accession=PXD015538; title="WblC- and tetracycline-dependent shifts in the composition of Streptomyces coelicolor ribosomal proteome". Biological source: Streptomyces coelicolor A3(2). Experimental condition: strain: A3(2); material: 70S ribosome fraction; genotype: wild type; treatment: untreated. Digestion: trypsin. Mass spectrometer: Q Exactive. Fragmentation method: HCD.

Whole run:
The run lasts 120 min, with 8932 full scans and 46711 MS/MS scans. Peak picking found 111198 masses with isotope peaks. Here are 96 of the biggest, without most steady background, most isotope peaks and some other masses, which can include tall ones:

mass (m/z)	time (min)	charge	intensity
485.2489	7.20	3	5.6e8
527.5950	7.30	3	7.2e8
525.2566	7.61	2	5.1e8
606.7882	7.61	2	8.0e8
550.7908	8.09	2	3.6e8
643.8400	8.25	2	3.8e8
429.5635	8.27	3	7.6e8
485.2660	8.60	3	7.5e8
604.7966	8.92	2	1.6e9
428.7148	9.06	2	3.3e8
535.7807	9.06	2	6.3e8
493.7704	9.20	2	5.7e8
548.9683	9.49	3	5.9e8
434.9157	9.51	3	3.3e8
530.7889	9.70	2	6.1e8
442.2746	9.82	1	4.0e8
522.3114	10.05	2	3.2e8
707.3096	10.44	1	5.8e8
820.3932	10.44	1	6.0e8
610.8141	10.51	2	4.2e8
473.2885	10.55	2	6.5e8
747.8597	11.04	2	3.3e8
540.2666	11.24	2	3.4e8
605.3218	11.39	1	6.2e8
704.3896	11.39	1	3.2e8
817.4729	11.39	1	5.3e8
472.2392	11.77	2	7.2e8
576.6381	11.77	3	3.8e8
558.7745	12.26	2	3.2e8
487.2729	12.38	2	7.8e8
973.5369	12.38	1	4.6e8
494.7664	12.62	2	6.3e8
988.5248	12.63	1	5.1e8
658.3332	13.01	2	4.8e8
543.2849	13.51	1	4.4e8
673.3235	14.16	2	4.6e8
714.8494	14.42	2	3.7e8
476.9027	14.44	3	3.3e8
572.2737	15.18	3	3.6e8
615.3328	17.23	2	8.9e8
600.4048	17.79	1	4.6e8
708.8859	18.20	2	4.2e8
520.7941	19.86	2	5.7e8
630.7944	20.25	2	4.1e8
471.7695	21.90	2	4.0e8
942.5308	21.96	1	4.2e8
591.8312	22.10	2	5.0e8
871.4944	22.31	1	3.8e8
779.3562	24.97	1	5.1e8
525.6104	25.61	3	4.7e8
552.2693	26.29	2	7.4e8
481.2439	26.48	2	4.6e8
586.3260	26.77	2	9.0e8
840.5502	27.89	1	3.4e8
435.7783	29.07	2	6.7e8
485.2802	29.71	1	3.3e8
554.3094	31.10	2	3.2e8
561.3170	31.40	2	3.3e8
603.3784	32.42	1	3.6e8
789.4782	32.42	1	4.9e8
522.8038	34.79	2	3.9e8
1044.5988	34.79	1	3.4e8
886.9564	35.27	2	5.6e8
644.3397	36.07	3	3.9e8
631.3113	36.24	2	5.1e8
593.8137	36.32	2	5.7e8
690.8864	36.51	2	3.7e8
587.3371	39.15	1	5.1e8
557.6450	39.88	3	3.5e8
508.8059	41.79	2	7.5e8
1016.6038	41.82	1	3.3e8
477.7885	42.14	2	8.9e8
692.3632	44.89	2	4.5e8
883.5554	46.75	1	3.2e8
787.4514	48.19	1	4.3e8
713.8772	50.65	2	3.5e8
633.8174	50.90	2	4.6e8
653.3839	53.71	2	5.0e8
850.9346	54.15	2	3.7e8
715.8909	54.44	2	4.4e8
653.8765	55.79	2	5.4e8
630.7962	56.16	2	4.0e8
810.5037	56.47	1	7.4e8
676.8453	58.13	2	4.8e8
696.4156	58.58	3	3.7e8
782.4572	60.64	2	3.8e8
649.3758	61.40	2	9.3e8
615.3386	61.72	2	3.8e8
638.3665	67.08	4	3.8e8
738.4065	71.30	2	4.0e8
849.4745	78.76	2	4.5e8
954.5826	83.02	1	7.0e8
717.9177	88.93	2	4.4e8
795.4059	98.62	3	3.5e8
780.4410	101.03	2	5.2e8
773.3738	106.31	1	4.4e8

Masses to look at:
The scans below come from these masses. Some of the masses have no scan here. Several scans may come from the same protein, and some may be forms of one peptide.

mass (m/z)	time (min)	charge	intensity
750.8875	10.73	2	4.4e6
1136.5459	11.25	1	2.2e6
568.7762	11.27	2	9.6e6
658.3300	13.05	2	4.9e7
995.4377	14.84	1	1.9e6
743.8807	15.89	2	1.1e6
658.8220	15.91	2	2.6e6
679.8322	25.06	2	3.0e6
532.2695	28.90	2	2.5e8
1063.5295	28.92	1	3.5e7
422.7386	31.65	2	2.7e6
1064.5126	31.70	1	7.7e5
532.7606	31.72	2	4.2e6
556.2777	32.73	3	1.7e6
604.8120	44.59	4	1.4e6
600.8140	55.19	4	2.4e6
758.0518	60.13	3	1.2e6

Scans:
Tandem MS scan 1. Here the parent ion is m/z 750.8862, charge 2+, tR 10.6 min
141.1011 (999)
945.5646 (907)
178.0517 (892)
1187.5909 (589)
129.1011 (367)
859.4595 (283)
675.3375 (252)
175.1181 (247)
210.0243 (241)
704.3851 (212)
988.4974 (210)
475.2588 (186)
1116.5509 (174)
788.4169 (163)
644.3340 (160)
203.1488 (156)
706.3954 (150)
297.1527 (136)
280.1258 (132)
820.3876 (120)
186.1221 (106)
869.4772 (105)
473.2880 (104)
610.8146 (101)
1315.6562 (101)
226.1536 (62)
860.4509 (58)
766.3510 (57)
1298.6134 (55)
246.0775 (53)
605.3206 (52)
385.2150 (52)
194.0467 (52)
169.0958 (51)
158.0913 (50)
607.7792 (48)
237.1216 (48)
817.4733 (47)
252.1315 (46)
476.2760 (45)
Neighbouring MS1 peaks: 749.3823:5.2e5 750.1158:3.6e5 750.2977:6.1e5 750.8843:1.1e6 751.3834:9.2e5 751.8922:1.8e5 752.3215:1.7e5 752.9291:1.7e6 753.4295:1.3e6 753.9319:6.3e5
Proposed sequence: [Carbamidomethyl]-KQAQEAIAEQATR (60%); or K[Carbamidomethyl]QAQEAIAEQATR (30%)
Same sequence; the site is what is uncertain.
Protein: Small ribosomal subunit protein uS2 (rpsB, O31212)
Ion assignments (first sequence):
175.1181  y1
475.2588  y4
675.3375  y6
788.4169  y7
859.4595  y8
988.4974  y9
1116.5509  y10
1187.5909  y11
1315.6562  y12
186.1221  b1
385.2150  b3
158.0913  y1-NH3
1298.6134  y12-NH3
297.1527  b2-NH3

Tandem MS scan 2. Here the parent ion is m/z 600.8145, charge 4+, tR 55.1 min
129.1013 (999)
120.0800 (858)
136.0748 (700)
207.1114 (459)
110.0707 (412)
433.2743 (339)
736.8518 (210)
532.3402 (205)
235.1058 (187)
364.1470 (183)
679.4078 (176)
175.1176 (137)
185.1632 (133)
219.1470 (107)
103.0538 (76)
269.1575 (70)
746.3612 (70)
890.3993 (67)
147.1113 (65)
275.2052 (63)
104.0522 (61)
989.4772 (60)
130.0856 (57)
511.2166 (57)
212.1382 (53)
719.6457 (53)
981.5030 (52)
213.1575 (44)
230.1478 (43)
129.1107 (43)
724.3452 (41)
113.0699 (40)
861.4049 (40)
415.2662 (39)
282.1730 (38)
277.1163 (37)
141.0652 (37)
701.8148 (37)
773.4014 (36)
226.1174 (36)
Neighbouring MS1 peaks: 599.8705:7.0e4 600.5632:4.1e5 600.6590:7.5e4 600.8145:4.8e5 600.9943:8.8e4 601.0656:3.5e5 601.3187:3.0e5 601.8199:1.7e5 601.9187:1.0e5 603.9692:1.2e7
Proposed sequence: AYEFVKETVAHGGTVMFVGTKK at M+1 (90%)
Protein: Small ribosomal subunit protein uS2 (rpsB, O31212)
Ion assignments:
147.1113  y1
275.2052  y2
433.2743  y4
532.3402  y5
679.4078  y6
235.1058  b2
364.1470  b3
511.2166  b4
129.1013  y1-H2O
130.0856  y1-NH3
415.2662  y4-H2O
736.8518  b14-H2O(2+)
207.1114  a2
212.1382  TK-H2O internal
230.1478  TK internal
277.1163  EF internal
104.0522  imm(M)
110.0707  imm(H)
120.0800  imm(F)
136.0748  imm(Y)

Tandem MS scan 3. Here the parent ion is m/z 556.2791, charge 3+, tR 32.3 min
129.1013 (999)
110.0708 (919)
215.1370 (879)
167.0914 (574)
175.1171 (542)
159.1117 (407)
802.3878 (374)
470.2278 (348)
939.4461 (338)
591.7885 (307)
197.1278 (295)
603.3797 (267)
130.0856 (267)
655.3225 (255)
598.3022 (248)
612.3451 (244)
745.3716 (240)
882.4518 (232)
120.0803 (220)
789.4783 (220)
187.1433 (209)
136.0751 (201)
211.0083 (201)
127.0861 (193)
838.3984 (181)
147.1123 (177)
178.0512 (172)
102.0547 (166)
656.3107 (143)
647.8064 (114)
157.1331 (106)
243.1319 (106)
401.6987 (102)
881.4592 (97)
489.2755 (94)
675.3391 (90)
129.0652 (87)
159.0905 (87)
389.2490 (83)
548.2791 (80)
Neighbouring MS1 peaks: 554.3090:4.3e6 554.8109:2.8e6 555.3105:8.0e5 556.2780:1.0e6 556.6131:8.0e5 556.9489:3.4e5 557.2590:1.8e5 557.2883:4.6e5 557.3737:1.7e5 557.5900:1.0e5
Proposed sequence: ELLESGVHFGH[Carbamidomethyl]QTR (70%)
Protein: Small ribosomal subunit protein uS2 (rpsB, O31212), if the peptide is right
Ion assignments:
175.1171  y1
598.3022  y4
655.3225  y5
802.3878  y6
401.6987  y6(2+)
939.4461  y7
470.2278  y7(2+)
548.2791  y9(2+)
591.7885  y10(2+)
656.3107  y11(2+)
243.1319  b2
102.0547  a1
215.1370  a2
110.0708  imm(H)
120.0803  imm(F)

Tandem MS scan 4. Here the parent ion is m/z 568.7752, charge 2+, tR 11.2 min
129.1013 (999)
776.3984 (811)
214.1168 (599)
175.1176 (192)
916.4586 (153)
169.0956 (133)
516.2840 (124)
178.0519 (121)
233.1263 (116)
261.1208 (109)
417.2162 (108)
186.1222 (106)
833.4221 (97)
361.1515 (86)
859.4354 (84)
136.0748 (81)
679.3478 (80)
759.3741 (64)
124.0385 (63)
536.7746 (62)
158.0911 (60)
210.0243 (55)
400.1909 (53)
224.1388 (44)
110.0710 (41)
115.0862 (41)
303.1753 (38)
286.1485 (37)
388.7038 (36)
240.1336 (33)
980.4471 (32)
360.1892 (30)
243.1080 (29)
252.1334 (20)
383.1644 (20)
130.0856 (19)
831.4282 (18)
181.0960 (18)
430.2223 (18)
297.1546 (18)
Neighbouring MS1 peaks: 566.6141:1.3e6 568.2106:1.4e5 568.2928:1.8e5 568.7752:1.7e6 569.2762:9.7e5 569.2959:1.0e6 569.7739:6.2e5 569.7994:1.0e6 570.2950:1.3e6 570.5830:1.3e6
Proposed sequence: [Carbamidomethyl]-VGM[Oxidation]PYVNQR (90%)
Protein: Small ribosomal subunit protein uS2 (rpsB, O31212)
Ion assignments:
175.1176  y1
303.1753  y2
417.2162  y3
516.2840  y4
679.3478  y5
776.3984  y6
388.7038  y6(2+)
980.4471  y8
214.1168  b2
361.1515  b3
158.0911  y1-NH3
286.1485  y2-NH3
400.1909  y3-NH3
759.3741  y6-NH3
859.4354  y7-CH4SO
916.4586  y8-CH4SO
297.1546  b3-CH4SO
129.1013  a1
186.1222  a2
536.7746  precursor-CH4SO(2+)
233.1263  PY-CO internal
243.1080  NQ internal
261.1208  PY internal
360.1892  PYV internal
136.0748  imm(Y)

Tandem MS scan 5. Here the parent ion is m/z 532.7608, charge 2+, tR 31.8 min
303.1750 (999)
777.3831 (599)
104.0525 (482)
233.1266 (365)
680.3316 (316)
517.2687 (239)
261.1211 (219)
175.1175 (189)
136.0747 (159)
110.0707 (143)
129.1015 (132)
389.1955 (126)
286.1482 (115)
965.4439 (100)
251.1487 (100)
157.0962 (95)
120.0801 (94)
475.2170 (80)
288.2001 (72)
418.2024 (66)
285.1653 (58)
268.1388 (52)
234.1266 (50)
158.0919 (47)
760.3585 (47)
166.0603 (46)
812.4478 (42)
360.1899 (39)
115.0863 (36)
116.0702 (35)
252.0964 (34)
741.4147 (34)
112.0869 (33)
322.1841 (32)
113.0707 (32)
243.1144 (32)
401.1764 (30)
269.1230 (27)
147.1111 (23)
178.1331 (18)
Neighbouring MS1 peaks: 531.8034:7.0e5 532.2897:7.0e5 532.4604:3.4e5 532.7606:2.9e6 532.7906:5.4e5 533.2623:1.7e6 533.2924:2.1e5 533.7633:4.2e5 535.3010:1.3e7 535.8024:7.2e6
Proposed sequence: VGMPYVN[Deamidated]QR (99%)
Protein: Small ribosomal subunit protein uS2 (rpsB, O31212)
Ion assignments:
175.1175  y1
303.1750  y2
418.2024  y3
517.2687  y4
680.3316  y5
777.3831  y6
389.1955  y6(2+)
965.4439  y8
157.0962  b2
158.0919  y1-NH3
285.1653  y2-H2O
286.1482  y2-NH3
401.1764  y3-NH3
760.3585  y6-NH3
129.1015  a2
233.1266  PY-CO internal
261.1211  PY internal
360.1899  PYV internal
475.2170  PYVN[Deamidated] internal
104.0525  imm(M)
112.0869  imm(R-NH3)
136.0747  imm(Y)

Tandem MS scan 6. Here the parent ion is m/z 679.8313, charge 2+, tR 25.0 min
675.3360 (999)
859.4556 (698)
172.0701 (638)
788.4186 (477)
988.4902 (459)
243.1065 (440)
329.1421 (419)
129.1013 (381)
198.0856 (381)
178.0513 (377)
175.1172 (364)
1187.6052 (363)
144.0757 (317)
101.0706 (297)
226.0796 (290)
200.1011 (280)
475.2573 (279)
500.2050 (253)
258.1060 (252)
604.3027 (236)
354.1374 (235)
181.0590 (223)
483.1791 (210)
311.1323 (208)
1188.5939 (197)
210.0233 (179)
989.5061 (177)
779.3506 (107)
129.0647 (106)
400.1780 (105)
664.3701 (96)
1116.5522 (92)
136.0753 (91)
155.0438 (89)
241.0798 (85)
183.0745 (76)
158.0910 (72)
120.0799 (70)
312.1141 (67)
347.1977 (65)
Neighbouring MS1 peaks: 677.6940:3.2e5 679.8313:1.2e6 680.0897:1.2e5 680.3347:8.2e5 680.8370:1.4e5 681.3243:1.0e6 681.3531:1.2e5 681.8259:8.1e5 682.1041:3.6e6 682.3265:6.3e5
Proposed sequence: [Carbamyl]-QAQEAIAEQATR (75%)
Protein: Small ribosomal subunit protein uS2 (rpsB, O31212), if the peptide is right
Ion assignments:
175.1172  y1
347.1977  y3
475.2573  y4
604.3027  y5
675.3360  y6
788.4186  y7
859.4556  y8
988.4902  y9
1116.5522  y10
172.0701  b1
243.1065  b2
500.2050  b4
158.0910  y1-NH3
226.0796  b2-NH3
354.1374  b3-NH3
483.1791  b4-NH3
144.0757  a1
200.1011  AQ internal
258.1060  QE internal
311.1323  AQE-H2O internal
329.1421  AQE internal
400.1780  AQEA internal
101.0706  imm(Q)

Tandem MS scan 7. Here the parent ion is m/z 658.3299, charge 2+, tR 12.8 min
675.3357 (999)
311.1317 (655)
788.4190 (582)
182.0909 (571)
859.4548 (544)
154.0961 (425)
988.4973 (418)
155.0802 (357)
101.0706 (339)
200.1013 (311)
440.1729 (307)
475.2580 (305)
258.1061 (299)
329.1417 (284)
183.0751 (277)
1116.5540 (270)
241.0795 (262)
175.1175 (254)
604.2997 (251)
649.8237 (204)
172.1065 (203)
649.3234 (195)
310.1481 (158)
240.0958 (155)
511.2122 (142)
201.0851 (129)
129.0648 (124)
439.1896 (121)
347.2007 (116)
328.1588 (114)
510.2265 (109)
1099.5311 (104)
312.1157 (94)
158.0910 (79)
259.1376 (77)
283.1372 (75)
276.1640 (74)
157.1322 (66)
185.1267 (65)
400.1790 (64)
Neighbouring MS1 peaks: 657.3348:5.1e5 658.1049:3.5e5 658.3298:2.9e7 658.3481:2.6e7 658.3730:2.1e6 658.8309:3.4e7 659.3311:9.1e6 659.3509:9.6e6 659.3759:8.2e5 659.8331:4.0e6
Proposed sequence: QAQEAIAEQATR (99%)
Protein: Small ribosomal subunit protein uS2 (rpsB, O31212)
Ion assignments:
175.1175  y1
276.1640  y2
347.2007  y3
475.2580  y4
604.2997  y5
675.3357  y6
788.4190  y7
859.4548  y8
988.4973  y9
1116.5540  y10
200.1013  b2
328.1588  b3
158.0910  y1-NH3
259.1376  y2-NH3
1099.5311  y10-NH3
182.0909  b2-H2O
183.0751  b2-NH3
310.1481  b3-H2O
311.1317  b3-NH3
439.1896  b4-H2O
440.1729  b4-NH3
510.2265  b5-H2O
511.2122  b5-NH3
101.0706  a1
172.1065  a2
649.3234  precursor-H2O(2+)
157.1322  AI-CO internal
185.1267  AI internal
201.0851  EA internal
240.0958  QE-H2O internal
258.1061  QE internal
329.1417  AQE internal
400.1790  AQEA internal
649.8237  precursor-H2O(2+) 13C

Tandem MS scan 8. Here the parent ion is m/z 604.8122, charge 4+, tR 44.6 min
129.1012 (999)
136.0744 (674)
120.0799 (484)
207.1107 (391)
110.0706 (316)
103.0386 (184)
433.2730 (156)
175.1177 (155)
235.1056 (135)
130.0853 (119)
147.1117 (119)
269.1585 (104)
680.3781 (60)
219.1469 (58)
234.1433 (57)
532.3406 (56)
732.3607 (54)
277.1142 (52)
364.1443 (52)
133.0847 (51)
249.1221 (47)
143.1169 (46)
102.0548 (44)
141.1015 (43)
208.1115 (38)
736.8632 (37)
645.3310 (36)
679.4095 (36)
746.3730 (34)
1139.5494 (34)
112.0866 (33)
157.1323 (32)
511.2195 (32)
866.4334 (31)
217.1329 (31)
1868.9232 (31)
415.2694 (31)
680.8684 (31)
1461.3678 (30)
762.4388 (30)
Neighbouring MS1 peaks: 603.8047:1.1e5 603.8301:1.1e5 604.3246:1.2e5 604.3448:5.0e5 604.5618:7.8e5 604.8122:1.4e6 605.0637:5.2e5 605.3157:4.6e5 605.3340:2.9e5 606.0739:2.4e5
Proposed sequence: AYEFVKETVAHGGTVM[Oxidation]FVGTKK at M+1 (90%)
Protein: Small ribosomal subunit protein uS2 (rpsB, O31212)
Ion assignments:
147.1117  y1
433.2730  y4
532.3406  y5
679.4095  y6
235.1056  b2
364.1443  b3
511.2195  b4
129.1012  y1-H2O
130.0853  y1-NH3
762.4388  y7-CH4SO
736.8632  b14-H2O(2+)
207.1107  a2
249.1221  EF-CO internal
277.1142  EF internal
102.0548  imm(E)
110.0706  imm(H)
120.0799  imm(F)
136.0744  imm(Y)
208.1115  a2 13C

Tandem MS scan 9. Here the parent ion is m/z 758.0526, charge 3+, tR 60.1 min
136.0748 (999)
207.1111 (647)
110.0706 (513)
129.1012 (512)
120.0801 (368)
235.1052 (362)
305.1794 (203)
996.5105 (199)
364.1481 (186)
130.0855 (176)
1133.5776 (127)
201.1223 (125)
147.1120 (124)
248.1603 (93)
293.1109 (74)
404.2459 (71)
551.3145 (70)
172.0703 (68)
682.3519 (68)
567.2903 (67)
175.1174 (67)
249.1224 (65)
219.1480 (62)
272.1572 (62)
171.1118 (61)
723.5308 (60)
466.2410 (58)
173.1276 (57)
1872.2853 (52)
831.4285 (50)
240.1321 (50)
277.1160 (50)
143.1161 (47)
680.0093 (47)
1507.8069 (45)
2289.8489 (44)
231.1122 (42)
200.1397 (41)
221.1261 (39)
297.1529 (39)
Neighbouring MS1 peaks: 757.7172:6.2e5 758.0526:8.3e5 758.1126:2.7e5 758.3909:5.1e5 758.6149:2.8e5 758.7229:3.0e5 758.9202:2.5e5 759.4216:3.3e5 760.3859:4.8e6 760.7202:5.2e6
Proposed sequence: AYEFVKETVAHGGTVMFVGTK at M+1 (99%)
Protein: Small ribosomal subunit protein uS2 (rpsB, O31212)
Ion assignments:
147.1120  y1
248.1603  y2
305.1794  y3
404.2459  y4
551.3145  y5
682.3519  y6
996.5105  y10
1133.5776  y11
567.2903  y11(2+)
831.4285  y16(2+)
235.1052  b2
364.1481  b3
129.1012  y1-H2O
130.0855  y1-NH3
207.1111  a2
143.1161  VA-CO internal
171.1118  VA internal
173.1276  TV-CO internal
201.1223  TV internal
231.1122  VM internal
249.1224  EF-CO internal
272.1572  TVA internal
277.1160  EF internal
293.1109  YE internal
110.0706  imm(H)
120.0801  imm(F)
136.0748  imm(Y)

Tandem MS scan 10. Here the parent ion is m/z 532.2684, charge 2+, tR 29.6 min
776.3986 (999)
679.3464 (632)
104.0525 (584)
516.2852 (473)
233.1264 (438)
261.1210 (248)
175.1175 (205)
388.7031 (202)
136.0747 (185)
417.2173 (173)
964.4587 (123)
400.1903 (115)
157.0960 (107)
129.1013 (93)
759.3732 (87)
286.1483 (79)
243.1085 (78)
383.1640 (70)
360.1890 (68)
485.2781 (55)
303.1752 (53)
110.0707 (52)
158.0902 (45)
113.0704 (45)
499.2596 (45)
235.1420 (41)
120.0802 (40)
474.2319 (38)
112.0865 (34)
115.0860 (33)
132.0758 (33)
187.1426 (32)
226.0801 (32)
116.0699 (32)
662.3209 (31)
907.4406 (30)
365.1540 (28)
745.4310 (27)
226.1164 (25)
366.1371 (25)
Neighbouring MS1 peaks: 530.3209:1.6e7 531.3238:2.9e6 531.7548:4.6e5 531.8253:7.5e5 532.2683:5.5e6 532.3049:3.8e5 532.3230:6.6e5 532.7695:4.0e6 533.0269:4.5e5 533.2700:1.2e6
Against scan 5, the neutral mass is about 0.98 Da lighter. Shared peaks include that scan's b2, y1 and y2. Moved by the same mass, divided by the ion's charge: scan 5's y3 to 417.2173, y4 to 516.2852, y5 to 679.3464, y6 to 776.3986, y6(2+) to 388.7031.
Proposed sequence: VGMPYVNQR (99%)
Protein: Small ribosomal subunit protein uS2 (rpsB, O31212)
Ion assignments:
175.1175  y1
303.1752  y2
417.2173  y3
516.2852  y4
679.3464  y5
776.3986  y6
388.7031  y6(2+)
907.4406  y7
964.4587  y8
157.0960  b2
158.0902  y1-NH3
286.1483  y2-NH3
400.1903  y3-NH3
499.2596  y4-NH3
662.3209  y5-NH3
759.3732  y6-NH3
129.1013  a2
233.1264  PY-CO internal
243.1085  NQ internal
261.1210  PY internal
360.1890  PYV internal
474.2319  PYVN internal
104.0525  imm(M)
112.0865  imm(R-NH3)
136.0747  imm(Y)

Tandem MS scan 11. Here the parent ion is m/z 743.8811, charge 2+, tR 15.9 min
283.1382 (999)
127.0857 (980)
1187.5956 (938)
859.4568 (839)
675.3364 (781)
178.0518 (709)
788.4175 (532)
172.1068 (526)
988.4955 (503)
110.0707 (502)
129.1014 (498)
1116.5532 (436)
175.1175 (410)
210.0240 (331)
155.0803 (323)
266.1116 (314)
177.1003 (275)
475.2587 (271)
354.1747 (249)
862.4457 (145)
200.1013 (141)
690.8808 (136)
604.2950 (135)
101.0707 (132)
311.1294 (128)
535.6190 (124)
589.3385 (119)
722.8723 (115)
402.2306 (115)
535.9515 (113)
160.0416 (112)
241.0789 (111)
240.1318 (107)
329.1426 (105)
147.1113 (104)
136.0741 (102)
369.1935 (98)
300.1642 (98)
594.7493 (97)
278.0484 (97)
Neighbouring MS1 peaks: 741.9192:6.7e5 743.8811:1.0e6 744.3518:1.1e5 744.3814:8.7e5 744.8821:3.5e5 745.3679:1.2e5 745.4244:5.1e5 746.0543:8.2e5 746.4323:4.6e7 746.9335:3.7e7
Relative to scan 7, this peptide measures about 171.10 Da heavier. The peaks in common include that scan's y1, y4, y5, y6, y7, y8, y9 and y10.
Proposed sequence: [Carbamyl]-KQAQEAIAEQATR (85%)
Protein: Small ribosomal subunit protein uS2 (rpsB, O31212)
Ion assignments:
175.1175  y1
475.2587  y4
604.2950  y5
675.3364  y6
788.4175  y7
859.4568  y8
988.4955  y9
1116.5532  y10
1187.5956  y11
172.1068  b1
300.1642  b2
283.1382  b2-NH3
354.1747  b3-NH3
200.1013  QA internal
329.1426  AQE internal
101.0707  imm(Q)

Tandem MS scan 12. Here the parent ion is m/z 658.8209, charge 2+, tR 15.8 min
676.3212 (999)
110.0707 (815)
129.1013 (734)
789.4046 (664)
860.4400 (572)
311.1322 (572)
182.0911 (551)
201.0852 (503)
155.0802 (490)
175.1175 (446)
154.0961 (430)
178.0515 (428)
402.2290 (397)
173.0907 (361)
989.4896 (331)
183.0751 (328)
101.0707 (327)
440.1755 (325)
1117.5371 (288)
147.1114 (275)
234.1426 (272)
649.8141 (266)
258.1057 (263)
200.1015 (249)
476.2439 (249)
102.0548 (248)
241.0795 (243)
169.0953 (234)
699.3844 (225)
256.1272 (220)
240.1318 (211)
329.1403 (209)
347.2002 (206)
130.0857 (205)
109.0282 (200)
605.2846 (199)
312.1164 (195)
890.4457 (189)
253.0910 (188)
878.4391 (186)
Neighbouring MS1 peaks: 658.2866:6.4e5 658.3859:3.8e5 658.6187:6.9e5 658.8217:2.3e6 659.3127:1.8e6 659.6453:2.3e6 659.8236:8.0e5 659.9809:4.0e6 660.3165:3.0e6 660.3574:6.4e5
Against scan 7, this peptide measures about 0.98 Da heavier. The peaks in common include that scan's b2, y1 and y3. Shifted by that mass: scan 7's y4 to 476.2439, y5 to 605.2846, y6 to 676.3212, y7 to 789.4046, y8 to 860.4400.
Proposed sequence: QAQEAIAEQ[Deamidated]ATR (99%)
Protein: Small ribosomal subunit protein uS2 (rpsB, O31212)
Ion assignments:
175.1175  y1
347.2002  y3
476.2439  y4
605.2846  y5
676.3212  y6
789.4046  y7
860.4400  y8
989.4896  y9
1117.5371  y10
200.1015  b2
182.0911  b2-H2O
183.0751  b2-NH3
311.1322  b3-NH3
440.1755  b4-NH3
101.0707  a1
649.8141  precursor-H2O(2+)
155.0802  AT-H2O internal
173.0907  AT internal
201.0852  EA internal
258.1057  QE internal
329.1403  AQE internal
102.0548  imm(E)

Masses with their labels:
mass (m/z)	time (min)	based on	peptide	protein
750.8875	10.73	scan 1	[Carbamidomethyl]-KQAQEAIAEQATR (site uncertain)	rpsB
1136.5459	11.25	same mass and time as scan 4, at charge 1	[Carbamidomethyl]-VGM[Oxidation]PYVNQR	rpsB
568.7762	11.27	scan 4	[Carbamidomethyl]-VGM[Oxidation]PYVNQR	rpsB
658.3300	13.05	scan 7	QAQEAIAEQATR	rpsB
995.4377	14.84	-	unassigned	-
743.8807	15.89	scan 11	[Carbamyl]-KQAQEAIAEQATR	rpsB
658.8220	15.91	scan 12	QAQEAIAEQ[Deamidated]ATR	rpsB
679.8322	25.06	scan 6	[Carbamyl]-QAQEAIAEQATR (uncertain)	rpsB, if the peptide is right
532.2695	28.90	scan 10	VGMPYVNQR	rpsB
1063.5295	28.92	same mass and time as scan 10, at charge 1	VGMPYVNQR	rpsB
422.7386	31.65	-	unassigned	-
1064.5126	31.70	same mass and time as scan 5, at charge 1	VGMPYVN[Deamidated]QR	rpsB
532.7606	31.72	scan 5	VGMPYVN[Deamidated]QR	rpsB
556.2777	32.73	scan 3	ELLESGVHFGH[Carbamidomethyl]QTR (uncertain)	rpsB, if the peptide is right
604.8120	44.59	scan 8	AYEFVKETVAHGGTVM[Oxidation]FVGTKK at M+1	rpsB
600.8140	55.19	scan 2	AYEFVKETVAHGGTVMFVGTKK at M+1	rpsB
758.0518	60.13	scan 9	AYEFVKETVAHGGTVMFVGTK at M+1	rpsB

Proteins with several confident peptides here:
- Scans 1, 2, 4, 5, 7, 8, 9, 10, 11 and 12: 5 peptides of Small ribosomal subunit protein uS2 (rpsB, O31212). These scans cover residues 53-95 of its 310 residues. Scans 3 and 6 may belong here too.